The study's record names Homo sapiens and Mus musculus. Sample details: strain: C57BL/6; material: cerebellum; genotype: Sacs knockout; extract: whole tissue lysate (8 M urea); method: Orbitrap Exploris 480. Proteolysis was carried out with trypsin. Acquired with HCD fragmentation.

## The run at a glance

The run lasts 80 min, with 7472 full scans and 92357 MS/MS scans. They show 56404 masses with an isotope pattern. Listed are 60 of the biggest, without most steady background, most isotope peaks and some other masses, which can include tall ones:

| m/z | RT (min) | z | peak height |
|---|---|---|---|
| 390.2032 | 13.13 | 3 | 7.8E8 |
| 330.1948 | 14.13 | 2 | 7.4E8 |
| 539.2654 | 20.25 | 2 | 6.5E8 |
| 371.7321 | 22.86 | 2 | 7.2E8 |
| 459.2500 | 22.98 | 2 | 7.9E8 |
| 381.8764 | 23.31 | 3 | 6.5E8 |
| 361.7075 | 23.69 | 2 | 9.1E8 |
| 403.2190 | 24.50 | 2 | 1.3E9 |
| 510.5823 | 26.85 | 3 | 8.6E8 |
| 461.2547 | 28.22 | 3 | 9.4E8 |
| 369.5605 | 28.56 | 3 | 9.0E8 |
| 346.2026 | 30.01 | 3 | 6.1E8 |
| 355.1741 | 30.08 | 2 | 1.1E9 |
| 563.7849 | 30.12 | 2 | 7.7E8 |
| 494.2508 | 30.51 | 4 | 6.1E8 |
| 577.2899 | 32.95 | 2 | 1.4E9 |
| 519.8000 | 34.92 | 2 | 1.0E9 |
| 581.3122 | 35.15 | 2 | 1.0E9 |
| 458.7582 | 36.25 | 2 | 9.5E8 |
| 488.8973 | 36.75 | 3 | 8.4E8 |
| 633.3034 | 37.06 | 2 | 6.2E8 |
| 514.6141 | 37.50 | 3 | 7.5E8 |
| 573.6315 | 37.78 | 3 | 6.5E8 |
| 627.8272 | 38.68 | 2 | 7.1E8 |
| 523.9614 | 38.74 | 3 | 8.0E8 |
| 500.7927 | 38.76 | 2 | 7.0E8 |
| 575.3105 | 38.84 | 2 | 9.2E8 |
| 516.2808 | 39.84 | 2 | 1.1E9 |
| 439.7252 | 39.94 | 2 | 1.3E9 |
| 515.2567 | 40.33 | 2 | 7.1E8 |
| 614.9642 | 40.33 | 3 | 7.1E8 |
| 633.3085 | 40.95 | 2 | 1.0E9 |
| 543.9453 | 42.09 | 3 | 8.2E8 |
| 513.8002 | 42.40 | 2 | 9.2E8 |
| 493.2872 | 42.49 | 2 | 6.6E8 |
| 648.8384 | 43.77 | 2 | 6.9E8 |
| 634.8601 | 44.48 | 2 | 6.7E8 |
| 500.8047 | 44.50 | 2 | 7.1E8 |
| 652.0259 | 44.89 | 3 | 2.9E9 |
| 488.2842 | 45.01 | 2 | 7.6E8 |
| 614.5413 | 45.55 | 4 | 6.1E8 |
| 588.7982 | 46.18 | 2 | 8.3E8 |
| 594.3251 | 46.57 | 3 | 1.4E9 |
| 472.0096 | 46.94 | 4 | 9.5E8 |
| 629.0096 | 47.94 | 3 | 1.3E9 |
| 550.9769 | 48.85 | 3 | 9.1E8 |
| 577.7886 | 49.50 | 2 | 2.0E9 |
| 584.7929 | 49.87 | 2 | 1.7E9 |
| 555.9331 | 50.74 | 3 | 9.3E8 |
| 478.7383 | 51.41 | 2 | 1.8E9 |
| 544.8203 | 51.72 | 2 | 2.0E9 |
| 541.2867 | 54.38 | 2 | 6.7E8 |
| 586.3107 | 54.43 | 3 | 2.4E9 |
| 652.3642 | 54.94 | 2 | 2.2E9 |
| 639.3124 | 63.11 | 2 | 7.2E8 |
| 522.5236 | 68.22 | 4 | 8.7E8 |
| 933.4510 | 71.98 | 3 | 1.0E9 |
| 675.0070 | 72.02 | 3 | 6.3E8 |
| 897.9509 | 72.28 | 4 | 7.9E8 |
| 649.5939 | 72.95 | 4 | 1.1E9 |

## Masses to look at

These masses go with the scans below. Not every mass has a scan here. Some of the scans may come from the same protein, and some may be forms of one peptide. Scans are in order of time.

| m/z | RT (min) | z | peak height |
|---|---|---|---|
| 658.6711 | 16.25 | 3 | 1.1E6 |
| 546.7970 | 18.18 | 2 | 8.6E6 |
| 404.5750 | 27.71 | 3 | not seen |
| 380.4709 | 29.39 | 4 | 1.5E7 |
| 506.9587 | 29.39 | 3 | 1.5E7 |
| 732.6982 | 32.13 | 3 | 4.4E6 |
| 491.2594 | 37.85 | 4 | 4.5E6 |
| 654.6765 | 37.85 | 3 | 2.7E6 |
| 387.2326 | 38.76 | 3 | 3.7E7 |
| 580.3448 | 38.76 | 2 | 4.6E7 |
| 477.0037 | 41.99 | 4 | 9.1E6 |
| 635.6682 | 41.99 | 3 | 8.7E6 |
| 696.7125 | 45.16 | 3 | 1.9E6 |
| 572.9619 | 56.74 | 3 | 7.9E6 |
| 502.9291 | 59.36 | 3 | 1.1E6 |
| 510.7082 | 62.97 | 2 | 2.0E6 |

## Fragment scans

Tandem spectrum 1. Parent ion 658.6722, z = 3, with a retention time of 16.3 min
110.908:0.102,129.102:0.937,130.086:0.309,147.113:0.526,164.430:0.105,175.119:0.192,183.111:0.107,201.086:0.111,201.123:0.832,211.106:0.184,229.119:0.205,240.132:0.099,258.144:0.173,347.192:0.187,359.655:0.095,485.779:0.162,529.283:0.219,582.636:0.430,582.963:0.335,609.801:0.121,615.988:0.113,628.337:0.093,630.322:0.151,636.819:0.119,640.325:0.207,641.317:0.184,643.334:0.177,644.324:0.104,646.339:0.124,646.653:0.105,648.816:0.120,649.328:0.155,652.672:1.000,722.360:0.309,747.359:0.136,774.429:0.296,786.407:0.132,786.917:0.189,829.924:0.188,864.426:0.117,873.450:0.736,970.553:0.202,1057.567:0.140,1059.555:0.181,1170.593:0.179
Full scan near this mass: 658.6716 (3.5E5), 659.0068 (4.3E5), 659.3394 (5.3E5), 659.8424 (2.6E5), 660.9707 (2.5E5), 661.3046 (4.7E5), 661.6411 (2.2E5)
Call: EVSSKEEQSPVKAEVAEK - 0.99
Interpreted peaks: y1-18 = 129.102, y1-17 = 130.086, y1 = 147.113, int AE = 201.086, a2 = 201.123, b2-18 = 211.106, b2 = 229.119, y2-18 = 258.144, y3 = 347.192, y9^2 = 485.779, y16^3 = 582.636, y6-18 = 628.337, y6 = 646.339, y12-17^2 = 649.328, prec-18^3 = 652.672, y13^2 = 722.360, y7 = 774.429, y14^2 = 786.407, y15^2 = 829.924, y16^2 = 873.450, y9 = 970.553

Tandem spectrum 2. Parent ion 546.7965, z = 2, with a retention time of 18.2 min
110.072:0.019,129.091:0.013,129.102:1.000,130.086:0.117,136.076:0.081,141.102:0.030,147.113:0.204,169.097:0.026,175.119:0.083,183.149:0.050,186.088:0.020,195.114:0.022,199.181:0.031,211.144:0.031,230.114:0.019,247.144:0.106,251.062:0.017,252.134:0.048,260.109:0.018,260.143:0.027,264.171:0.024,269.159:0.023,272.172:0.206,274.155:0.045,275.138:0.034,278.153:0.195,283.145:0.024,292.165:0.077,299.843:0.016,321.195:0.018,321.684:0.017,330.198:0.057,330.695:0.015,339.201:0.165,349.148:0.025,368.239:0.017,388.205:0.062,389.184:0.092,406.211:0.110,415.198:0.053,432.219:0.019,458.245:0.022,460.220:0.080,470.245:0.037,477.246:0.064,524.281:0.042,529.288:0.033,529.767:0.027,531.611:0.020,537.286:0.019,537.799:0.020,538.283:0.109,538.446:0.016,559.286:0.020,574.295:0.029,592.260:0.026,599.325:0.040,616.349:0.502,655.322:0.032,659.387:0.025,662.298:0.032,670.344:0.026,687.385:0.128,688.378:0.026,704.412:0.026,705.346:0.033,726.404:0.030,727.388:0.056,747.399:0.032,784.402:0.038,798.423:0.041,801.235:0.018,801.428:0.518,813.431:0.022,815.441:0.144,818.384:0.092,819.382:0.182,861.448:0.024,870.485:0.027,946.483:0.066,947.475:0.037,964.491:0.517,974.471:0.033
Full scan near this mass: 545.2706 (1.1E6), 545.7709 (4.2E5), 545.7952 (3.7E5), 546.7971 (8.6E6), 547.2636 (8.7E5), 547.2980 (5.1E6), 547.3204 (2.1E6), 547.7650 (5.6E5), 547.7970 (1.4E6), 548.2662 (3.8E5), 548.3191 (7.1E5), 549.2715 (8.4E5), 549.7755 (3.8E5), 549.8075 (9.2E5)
Call: KYGQPIQMK - 0.99
Interpreted peaks: y1-18 = 129.102, y1-17 = 130.086, Y immonium = 136.076, y1 = 147.113, int PI-28 = 183.149, int GQ = 186.088, int PI = 211.144, y2-18 = 260.143, a2 = 264.171, b2-18 = 274.155, b2-17 = 275.138, y2 = 278.153, b2 = 292.165, a3 = 321.195, int QPI = 339.201, int YGQ = 349.148, y3-17 = 389.184, y3 = 406.211, b4-17 = 460.220, int PIQM = 470.245, b4 = 477.246, prec-17^2 = 538.283, b5 = 574.295, y5-17 = 599.325, y5 = 616.349, a6 = 659.387, b6 = 687.385, y7-17 = 784.402, y7 = 801.428, b7 = 815.441, b8 = 946.483, y8 = 964.491

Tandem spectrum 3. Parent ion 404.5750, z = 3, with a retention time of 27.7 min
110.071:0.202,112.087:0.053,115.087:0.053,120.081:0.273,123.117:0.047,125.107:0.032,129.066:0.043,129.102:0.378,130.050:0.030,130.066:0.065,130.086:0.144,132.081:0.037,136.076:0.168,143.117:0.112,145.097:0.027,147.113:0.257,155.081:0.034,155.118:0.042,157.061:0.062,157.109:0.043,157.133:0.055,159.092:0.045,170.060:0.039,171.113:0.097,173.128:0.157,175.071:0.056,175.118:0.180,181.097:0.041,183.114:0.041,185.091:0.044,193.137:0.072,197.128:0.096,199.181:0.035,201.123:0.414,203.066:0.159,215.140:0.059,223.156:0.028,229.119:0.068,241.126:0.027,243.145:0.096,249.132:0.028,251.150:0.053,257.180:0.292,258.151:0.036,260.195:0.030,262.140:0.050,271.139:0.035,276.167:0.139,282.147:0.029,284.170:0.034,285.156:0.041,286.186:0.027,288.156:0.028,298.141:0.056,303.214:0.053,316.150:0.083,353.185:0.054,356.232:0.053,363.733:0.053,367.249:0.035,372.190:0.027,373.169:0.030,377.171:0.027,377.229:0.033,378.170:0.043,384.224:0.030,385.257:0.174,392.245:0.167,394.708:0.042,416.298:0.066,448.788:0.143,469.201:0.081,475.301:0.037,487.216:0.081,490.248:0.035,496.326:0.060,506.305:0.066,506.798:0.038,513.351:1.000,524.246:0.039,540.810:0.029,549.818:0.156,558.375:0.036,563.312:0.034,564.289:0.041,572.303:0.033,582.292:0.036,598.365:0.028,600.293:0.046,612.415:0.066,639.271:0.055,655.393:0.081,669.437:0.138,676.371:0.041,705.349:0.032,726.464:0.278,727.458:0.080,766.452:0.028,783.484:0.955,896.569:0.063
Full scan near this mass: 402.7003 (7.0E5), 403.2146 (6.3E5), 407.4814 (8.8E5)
Call: ISDLGGGVPLRK - 0.99
Interpreted peaks: R-17 immonium = 112.087, y1-18 = 129.102, y1-17 = 130.086, int LG-28 = 143.117, y1 = 147.113, int LG = 171.113, a2 = 173.128, int SD-28 = 175.071, b2-18 = 183.114, int VP = 197.128, b2 = 201.123, int SD = 203.066, int DL = 229.119, y4^2 = 257.180, int GGGV = 271.139, int LGGG = 285.156, y2-17 = 286.186, a3 = 288.156, b3-18 = 298.141, y2 = 303.214, b3 = 316.150, y7^2 = 363.733, int SDLG = 373.169, y8^2 = 392.245, y3 = 416.298, y9^2 = 448.788, y4-17 = 496.326, y10^2 = 506.305, y4 = 513.351, y11-18^2 = 540.810, y11^2 = 549.818, a7 = 572.303, b7-18 = 582.292, b7 = 600.293, y5 = 612.415, y6 = 669.437, y7 = 726.464, y8-17 = 766.452, y8 = 783.484, y9 = 896.569

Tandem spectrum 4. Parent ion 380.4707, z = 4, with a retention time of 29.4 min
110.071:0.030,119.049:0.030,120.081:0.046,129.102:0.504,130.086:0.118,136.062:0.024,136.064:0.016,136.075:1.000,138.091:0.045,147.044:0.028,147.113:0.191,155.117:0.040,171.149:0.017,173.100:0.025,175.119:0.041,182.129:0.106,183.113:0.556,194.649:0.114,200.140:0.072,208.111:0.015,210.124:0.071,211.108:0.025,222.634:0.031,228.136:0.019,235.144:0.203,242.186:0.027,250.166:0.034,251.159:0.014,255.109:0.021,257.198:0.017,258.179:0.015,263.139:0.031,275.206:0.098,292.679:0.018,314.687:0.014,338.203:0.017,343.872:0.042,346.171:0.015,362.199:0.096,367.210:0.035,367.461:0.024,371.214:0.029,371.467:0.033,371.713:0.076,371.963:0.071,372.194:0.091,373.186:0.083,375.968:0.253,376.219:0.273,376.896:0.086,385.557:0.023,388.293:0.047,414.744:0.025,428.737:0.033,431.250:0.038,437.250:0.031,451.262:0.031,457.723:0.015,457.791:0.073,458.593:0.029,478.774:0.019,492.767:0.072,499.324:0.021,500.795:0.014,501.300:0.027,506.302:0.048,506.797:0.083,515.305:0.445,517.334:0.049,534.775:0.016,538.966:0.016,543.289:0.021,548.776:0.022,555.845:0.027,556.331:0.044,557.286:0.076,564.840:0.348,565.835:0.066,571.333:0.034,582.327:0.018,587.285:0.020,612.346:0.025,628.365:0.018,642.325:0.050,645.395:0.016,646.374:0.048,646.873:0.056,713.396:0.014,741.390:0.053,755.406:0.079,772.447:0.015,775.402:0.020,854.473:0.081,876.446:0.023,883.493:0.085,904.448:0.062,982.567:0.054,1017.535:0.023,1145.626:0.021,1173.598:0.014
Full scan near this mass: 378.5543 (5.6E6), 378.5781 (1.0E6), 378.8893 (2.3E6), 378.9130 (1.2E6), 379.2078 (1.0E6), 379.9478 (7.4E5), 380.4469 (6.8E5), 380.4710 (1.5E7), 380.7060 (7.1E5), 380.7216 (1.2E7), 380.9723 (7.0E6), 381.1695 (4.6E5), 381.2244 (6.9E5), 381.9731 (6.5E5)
Call: QVYVDRLQELKK - 0.99
Interpreted peaks: y1-18 = 129.102, y1-17 = 130.086, Y immonium = 136.075, y1 = 147.113, y3^2 = 194.649, a2 = 200.140, b2-18 = 210.124, b2-17 = 211.108, b2 = 228.136, int VY-28 = 235.144, int LK = 242.186, y4-18^2 = 250.166, y2-18 = 257.198, y2-17 = 258.179, int VY = 263.139, y2 = 275.206, y5-17^2 = 314.687, y8^3 = 343.872, b6-18^2 = 372.194, b3-18 = 373.186, prec-18^4 = 375.968, prec-17^4 = 376.219, y9^3 = 376.896, y3 = 388.293, b7-18^2 = 428.737, y10^3 = 431.250, y7^2 = 457.791, b8-18^2 = 492.767, y4-18 = 499.324, y8-18^2 = 506.302, y8-17^2 = 506.797, y8^2 = 515.305, y4 = 517.334, y9-17^2 = 556.331, b9-18^2 = 557.286, y9^2 = 564.840, b5-18 = 587.285, y5-17 = 628.365, y5 = 645.395, y10^2 = 646.374, y10^2 isotope = 646.873

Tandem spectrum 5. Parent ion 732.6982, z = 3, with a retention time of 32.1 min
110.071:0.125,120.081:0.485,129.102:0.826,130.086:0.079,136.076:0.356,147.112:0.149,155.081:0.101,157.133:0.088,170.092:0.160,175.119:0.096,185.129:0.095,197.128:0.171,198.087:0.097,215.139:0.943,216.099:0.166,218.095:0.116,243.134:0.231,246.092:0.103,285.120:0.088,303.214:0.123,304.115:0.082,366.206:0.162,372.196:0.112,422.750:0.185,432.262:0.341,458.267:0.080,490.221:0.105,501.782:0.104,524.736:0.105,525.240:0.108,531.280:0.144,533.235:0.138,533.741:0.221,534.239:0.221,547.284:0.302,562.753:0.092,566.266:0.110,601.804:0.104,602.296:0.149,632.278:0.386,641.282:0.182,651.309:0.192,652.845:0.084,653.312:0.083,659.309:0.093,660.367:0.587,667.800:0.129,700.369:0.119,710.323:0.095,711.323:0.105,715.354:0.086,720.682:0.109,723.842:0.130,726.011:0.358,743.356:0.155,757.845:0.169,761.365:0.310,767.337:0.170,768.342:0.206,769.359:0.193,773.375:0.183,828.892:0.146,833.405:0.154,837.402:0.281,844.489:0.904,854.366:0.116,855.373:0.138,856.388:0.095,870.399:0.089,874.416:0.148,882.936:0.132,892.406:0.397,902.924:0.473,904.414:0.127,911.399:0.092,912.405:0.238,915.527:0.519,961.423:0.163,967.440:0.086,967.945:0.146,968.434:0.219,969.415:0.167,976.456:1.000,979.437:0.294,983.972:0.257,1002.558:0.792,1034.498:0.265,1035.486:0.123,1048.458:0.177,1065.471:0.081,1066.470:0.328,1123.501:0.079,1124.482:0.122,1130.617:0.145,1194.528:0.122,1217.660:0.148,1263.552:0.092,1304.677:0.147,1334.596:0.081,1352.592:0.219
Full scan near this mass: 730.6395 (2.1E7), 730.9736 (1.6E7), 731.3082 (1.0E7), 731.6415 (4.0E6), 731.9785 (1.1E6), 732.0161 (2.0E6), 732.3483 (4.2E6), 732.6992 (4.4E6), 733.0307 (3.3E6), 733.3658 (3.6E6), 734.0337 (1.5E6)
Call: KTSDVETMSSQSALALDERK - 0.99
Interpreted peaks: y1-18 = 129.102, y1-17 = 130.086, y1 = 147.112, int AL-28 = 157.133, int AL = 185.129, int SQ-18 = 198.087, int SQ = 216.099, y2 = 303.214, int TSD = 304.115, y6^2 = 366.206, y7^2 = 422.750, y3 = 432.262, y8^2 = 458.267, b9^2 = 490.221, y9^2 = 501.782, b10-18^2 = 524.736, b10-18^2 isotope = 525.240, b5 = 531.280, b10^2 = 533.741, b10^2 isotope = 534.239, y4 = 547.284, b12-18^2 = 632.278, b12^2 = 641.282, y12^2 = 652.845, y5 = 660.367, b13-18^2 = 667.800, b7-18 = 743.356, b7 = 761.365, y15^2 = 833.405, y7 = 844.489, b17-17^2 = 874.416, b8 = 892.406, y8 = 915.527, b9-18 = 961.423, b9 = 979.437, y18^2 = 983.972, y9 = 1002.558, y19^2 = 1034.498, b10-18 = 1048.458, b10 = 1066.470, y10 = 1130.617, b11 = 1194.528, y11 = 1217.660, b12-18 = 1263.552, y12 = 1304.677, b13-18 = 1334.596, b13 = 1352.592

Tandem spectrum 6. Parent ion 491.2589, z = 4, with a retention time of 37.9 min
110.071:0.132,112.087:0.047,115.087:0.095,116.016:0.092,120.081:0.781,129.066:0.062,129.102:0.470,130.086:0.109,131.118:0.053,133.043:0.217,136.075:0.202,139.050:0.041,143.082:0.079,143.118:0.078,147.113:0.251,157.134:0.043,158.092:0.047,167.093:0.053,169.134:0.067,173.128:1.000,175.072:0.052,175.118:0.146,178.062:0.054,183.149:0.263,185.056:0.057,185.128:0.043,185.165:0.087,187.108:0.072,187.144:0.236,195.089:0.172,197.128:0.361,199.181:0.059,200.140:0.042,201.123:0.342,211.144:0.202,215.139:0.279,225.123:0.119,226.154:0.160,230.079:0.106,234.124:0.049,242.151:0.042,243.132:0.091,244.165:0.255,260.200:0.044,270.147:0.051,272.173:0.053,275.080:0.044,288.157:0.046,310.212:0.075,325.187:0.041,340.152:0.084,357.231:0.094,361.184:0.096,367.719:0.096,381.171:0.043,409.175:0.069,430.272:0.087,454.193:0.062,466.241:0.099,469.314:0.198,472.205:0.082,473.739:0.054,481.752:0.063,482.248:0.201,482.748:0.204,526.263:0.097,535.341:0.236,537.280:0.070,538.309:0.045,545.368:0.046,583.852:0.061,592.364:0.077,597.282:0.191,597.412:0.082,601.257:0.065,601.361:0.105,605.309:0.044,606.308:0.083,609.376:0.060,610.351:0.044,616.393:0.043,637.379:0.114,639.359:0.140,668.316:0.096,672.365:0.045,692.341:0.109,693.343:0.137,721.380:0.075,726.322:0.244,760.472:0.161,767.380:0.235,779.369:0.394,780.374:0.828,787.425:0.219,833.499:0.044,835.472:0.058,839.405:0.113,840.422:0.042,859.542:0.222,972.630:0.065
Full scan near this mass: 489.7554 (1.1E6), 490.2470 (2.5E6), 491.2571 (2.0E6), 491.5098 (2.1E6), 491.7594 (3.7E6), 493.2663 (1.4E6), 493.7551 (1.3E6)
Call: ELDNFC(+57.02)NPIVYKPKPK - 0.99
Interpreted peaks: F immonium = 120.081, y1-18 = 129.102, y1-17 = 130.086, C(cam) immonium = 133.043, Y immonium = 136.075, y1 = 147.113, a2 = 215.139, b2-18 = 225.123, y2-18 = 226.154, b2 = 243.132, y2 = 244.165, int PIV = 310.212, int NPI = 325.187, b3-18 = 340.152, y9^3 = 357.231, y7^2 = 430.272, b4-18 = 454.193, y4 = 469.314, b4 = 472.205, y9^2 = 535.341, y10-17^2 = 583.852, y10^2 = 592.364, y5 = 597.412, b5-18 = 601.257, y6 = 760.472, y7 = 859.542, y8 = 972.630

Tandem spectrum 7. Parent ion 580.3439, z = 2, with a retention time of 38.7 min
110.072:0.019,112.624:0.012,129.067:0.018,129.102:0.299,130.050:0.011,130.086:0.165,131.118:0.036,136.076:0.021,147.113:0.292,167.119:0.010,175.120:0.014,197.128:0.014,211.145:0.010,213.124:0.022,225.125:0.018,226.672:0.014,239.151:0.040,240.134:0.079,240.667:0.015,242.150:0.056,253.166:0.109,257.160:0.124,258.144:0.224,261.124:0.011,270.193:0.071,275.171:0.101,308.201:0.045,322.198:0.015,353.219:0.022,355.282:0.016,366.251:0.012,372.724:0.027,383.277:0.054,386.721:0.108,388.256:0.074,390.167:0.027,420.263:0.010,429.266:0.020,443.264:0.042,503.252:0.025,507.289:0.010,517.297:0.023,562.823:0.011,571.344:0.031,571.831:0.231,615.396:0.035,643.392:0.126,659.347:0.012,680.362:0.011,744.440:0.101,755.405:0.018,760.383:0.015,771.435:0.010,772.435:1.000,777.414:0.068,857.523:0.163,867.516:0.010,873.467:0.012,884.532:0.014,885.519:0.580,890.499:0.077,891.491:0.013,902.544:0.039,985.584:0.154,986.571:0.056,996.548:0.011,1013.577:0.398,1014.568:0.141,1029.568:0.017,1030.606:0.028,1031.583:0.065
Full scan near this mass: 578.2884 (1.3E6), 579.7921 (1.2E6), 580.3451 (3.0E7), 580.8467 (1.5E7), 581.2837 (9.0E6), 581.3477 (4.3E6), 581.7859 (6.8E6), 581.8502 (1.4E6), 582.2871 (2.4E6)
Call: IRLPYELQK - 0.99
Interpreted peaks: y1-18 = 129.102, y1-17 = 130.086, Y immonium = 136.076, y1 = 147.113, int LP = 211.145, b4^2 = 240.667, int LQ = 242.150, b2-17 = 253.166, y2-18 = 257.160, y2-17 = 258.144, int PY = 261.124, b2 = 270.193, y2 = 275.171, b5^2 = 322.198, a3 = 355.282, b3-17 = 366.251, b3 = 383.277, b6^2 = 386.721, y3 = 388.256, int PYE = 390.167, b7^2 = 443.264, int LPYE = 503.252, b8^2 = 507.289, y4 = 517.297, prec-18^2 = 571.344, prec-17^2 = 571.831, a5 = 615.396, b5 = 643.392, y5 = 680.362, a6 = 744.440, b6-17 = 755.405, y6-17 = 760.383, b6 = 772.435, y6 = 777.414, a7 = 857.523, b7-18 = 867.516, y7-17 = 873.467, b7 = 885.519, y7 = 890.499, a8 = 985.584, b8-17 = 996.548, b8 = 1013.577, y8-17 = 1029.568

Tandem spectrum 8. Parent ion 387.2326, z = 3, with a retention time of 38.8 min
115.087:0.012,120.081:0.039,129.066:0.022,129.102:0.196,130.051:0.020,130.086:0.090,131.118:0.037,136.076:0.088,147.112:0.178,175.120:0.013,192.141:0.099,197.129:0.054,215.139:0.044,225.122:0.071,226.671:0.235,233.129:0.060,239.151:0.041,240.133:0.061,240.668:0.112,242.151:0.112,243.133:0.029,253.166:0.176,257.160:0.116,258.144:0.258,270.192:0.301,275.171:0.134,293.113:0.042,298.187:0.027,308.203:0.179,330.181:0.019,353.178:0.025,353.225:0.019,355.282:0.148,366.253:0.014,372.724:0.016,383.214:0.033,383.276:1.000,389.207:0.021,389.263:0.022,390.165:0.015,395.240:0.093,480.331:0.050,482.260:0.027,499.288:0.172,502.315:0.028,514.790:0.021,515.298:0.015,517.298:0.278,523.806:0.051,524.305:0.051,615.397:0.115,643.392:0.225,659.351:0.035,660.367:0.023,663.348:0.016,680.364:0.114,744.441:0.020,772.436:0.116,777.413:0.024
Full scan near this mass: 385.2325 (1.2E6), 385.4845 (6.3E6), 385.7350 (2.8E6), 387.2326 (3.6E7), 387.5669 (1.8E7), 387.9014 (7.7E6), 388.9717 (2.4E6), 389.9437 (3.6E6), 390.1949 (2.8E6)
Same neutral mass as scan 7, at another charge and at about the same time. The peaks in common include scan 7's b4^2, b5, b6, y1, y2, y4, y5 and y6.
Call: IRLPYELQK - 0.99
Interpreted peaks: y1-18 = 129.102, y1-17 = 130.086, Y immonium = 136.076, y1 = 147.112, b3^2 = 192.141, int EL-28 = 215.139, int EL-18 = 225.122, b4^2 = 240.668, int LQ = 242.151, int EL = 243.133, b2-17 = 253.166, y2-18 = 257.160, y2-17 = 258.144, b2 = 270.192, y2 = 275.171, int YE = 293.113, a3 = 355.282, b3-17 = 366.253, b3 = 383.276, y6^2 = 389.207, int PYE = 390.165, b4 = 480.331, y4-18 = 499.288, y4 = 517.298, y8^2 = 523.806, y8^2 isotope = 524.305, a5 = 615.397, b5 = 643.392, y5 = 680.364, a6 = 744.441, b6 = 772.436, y6 = 777.413

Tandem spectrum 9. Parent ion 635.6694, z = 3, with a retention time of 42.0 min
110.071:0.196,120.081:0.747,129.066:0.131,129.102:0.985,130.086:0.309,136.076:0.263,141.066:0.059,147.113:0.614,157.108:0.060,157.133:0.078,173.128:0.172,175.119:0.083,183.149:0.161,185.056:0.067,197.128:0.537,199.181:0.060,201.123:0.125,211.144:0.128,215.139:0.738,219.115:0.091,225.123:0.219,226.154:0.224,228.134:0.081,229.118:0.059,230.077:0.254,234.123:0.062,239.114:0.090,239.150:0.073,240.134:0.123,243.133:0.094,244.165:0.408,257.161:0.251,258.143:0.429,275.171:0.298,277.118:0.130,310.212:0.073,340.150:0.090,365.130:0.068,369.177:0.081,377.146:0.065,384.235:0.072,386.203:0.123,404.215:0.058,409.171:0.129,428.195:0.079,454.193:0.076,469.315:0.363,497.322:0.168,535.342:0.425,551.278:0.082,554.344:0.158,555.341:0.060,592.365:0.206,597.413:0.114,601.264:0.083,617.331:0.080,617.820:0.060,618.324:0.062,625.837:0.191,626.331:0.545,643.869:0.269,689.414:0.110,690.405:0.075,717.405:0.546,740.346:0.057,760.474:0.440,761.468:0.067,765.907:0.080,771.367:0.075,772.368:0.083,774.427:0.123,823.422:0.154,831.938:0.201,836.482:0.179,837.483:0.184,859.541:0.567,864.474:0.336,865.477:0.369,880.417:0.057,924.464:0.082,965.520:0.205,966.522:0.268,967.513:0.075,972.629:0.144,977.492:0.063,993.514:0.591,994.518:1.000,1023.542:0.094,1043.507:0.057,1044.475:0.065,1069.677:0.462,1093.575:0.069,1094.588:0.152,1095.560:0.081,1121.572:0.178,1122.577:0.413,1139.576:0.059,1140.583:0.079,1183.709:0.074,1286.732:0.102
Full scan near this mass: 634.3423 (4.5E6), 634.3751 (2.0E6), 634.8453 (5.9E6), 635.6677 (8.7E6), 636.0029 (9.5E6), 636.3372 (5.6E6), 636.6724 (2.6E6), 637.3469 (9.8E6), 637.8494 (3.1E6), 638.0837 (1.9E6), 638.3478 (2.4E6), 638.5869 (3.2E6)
Against scan 6, this peptide measures about 57.02 Da lighter. Shared peaks include that scan's y2, y4, y5, y6, y7, y8, y9^2 and y10^2.
Call: ELDNFCNPIVYKPKPK - 0.99
Interpreted peaks: F immonium = 120.081, y1-18 = 129.102, y1-17 = 130.086, Y immonium = 136.076, y1 = 147.113, a2 = 215.139, b2-18 = 225.123, y2-18 = 226.154, b2 = 243.133, y2 = 244.165, int PIV = 310.212, b3-18 = 340.150, int NFC = 365.130, int DNF = 377.146, int CNPI = 428.195, b4-18 = 454.193, y4 = 469.315, y9^2 = 535.342, y10^2 = 592.365, y5 = 597.413, b5-18 = 601.264, y11^2 = 643.869, y12^2 = 717.405, y6 = 760.474, y13-17^2 = 765.907, y13^2 = 774.427, y14-17^2 = 823.422, y14^2 = 831.938, y7 = 859.541, y8 = 972.629, y9 = 1069.677, y10 = 1183.709, y11 = 1286.732

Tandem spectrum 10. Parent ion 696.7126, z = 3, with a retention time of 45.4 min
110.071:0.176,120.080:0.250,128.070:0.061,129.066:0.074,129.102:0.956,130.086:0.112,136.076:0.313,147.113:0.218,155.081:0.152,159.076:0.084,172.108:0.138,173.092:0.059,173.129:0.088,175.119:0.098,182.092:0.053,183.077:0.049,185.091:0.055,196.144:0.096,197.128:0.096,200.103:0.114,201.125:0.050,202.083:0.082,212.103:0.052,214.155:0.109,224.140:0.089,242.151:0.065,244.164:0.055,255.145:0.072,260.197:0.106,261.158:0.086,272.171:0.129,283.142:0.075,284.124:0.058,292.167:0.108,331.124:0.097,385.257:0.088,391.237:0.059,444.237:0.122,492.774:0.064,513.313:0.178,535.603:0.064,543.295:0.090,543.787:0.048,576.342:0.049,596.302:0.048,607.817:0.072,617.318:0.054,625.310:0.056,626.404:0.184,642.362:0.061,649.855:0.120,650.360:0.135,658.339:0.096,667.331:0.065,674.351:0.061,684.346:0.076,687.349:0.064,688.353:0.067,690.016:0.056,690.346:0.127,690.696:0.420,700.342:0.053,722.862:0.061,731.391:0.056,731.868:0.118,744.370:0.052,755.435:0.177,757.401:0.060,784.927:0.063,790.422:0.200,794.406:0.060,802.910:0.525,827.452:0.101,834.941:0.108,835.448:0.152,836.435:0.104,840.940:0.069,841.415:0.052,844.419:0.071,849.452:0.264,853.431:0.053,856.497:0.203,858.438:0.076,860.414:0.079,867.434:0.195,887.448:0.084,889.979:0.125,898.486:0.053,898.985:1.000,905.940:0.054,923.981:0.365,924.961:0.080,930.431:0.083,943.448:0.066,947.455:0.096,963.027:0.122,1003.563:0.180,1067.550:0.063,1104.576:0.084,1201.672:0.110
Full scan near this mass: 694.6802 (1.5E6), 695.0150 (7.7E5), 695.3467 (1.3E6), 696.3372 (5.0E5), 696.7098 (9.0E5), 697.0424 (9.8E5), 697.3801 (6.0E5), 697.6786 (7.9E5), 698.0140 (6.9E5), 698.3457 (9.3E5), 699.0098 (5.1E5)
Call: YKVERNPPTFTELQLPR - 0.99
Interpreted peaks: F immonium = 120.080, Y immonium = 136.076, y1 = 175.119, int NP = 212.103, int LQ-28 = 214.155, int LQ = 242.151, y2-17 = 255.145, y2 = 272.171, b2 = 292.167, y3 = 385.257, b3 = 391.237, b7^2 = 444.237, b8^2 = 492.774, y4 = 513.313, b9^2 = 543.295, b10-18^2 = 607.817, y5 = 626.404, y16^3 = 642.362, y11^2 = 649.855, y11^2 isotope = 650.360, b11-18^2 = 658.339, prec-18^3 = 690.696, b12-18^2 = 722.862, b12^2 = 731.868, y6 = 755.435, y13^2 = 784.927, b6 = 790.422, y14-17^2 = 840.940, y14^2 = 849.452, y7 = 856.497, y15-18^2 = 889.979, y15^2 = 898.985, y16^2 = 963.027, y8 = 1003.563, b9-18 = 1067.550, y10 = 1201.672

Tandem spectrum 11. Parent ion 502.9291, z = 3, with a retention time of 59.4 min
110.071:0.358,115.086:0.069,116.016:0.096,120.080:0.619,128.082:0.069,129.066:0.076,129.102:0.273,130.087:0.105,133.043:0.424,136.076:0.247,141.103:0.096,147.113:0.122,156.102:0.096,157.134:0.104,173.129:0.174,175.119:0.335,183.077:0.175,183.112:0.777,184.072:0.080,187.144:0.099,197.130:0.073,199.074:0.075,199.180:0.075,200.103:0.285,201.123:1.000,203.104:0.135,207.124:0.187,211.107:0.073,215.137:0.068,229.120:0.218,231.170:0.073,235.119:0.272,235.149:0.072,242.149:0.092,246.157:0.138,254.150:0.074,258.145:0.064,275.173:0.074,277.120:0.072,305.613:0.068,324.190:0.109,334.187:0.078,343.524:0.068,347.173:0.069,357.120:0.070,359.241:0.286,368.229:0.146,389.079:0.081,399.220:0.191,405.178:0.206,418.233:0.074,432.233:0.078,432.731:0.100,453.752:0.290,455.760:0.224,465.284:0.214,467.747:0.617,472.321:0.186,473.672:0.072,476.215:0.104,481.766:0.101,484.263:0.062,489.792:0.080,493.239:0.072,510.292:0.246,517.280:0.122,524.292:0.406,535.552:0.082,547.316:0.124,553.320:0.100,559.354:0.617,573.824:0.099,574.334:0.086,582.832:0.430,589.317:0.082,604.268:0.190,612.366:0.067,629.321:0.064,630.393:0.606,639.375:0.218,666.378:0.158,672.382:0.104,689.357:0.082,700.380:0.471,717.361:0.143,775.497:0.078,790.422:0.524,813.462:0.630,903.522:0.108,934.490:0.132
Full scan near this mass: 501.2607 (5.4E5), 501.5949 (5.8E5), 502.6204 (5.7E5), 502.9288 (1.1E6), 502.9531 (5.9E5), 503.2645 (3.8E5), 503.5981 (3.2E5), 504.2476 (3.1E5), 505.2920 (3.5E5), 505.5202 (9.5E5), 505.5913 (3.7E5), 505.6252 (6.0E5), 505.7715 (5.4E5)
Call: AQFEQLC(+57.02)ASLLAR - 0.99
Interpreted peaks: F immonium = 120.080, C(cam) immonium = 133.043, y1 = 175.119, b2-17 = 183.077, b2 = 200.103, y2 = 246.157, b3 = 347.173, y3 = 359.241, int QFE = 405.178, y4 = 472.321, b4 = 476.215, y5 = 559.354, b5 = 604.268, y6 = 630.393, a6 = 689.357, b6 = 717.361, y7 = 790.422, y8 = 903.522

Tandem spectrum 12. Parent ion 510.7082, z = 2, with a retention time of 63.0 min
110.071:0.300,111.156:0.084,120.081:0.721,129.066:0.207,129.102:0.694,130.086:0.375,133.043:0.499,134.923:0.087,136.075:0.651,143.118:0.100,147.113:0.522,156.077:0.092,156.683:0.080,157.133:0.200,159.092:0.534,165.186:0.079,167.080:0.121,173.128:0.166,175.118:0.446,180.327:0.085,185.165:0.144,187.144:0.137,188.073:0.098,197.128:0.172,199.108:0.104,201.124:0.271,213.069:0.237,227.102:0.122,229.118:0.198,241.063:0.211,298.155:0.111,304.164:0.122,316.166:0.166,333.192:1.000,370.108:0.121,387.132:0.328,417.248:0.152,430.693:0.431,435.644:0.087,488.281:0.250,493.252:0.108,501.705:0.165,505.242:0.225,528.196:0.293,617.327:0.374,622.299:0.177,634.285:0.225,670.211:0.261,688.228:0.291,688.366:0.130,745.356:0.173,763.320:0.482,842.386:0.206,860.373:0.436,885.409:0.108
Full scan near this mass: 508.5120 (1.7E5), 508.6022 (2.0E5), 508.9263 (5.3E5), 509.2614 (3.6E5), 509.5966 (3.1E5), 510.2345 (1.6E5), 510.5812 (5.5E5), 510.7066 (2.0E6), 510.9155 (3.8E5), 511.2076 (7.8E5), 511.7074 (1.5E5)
Call: C(+57.02)PEEGDWK - 0.99
Interpreted peaks: y1-18 = 129.102, y1-17 = 130.086, a1 = 133.043, y1 = 147.113, W immonium = 159.092, int PE-28 = 199.108, int PE = 227.102, y2-17 = 316.166, y2 = 333.192, b3 = 387.132, y7^2 = 430.693, prec-18^2 = 501.705, y4 = 505.242, int PEEGD = 528.196, y5 = 634.285, b6-18 = 670.211, b6 = 688.228, y6 = 763.320, y7 = 860.373

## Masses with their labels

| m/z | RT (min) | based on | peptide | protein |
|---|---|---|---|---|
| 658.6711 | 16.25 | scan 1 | EVSSKEEQSPVKAEVAEK | Map1b |
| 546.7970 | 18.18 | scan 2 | KYGQPIQMK | Hspa4l |
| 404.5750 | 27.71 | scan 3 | ISDLGGGVPLRK | Pdk3 |
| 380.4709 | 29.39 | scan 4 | QVYVDRLQELKK | Hspa4l |
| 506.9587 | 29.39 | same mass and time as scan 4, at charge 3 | QVYVDRLQELKK | Hspa4l |
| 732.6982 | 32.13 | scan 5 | KTSDVETMSSQSALALDERK | Map1b |
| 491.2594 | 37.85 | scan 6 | ELDNFC(+57.02)NPIVYKPKPK | Hspa4l |
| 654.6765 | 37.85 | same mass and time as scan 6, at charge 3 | ELDNFC(+57.02)NPIVYKPKPK | Hspa4l |
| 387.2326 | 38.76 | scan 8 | IRLPYELQK | Hspa4l |
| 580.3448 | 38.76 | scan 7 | IRLPYELQK | Hspa4l |
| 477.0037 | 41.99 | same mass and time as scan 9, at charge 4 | ELDNFCNPIVYKPKPK | Hspa4l |
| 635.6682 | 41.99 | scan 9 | ELDNFCNPIVYKPKPK | Hspa4l |
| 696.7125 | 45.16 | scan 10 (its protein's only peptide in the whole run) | YKVERNPPTFTELQLPR | Pde12 (rests on one peptide) |
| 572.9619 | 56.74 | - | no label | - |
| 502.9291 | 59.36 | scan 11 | AQFEQLC(+57.02)ASLLAR | Hspa4l |
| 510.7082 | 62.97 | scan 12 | C(+57.02)PEEGDWK | Map1b |

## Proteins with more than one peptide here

- Scans 1, 5 and 12: 3 peptides of Microtubule-associated protein 1B (Map1b, P14873). These scans cover residues 190-197, 606-623 and 1472-1491 of its 2464 residues.
- Scans 2, 4, 6, 7, 8, 9 and 11: 5 peptides of Heat shock 70 kDa protein 4L (Hspa4l, P48722). These scans cover residues 85-93, 304-316, 672-691 and 777-792 of its 838 residues.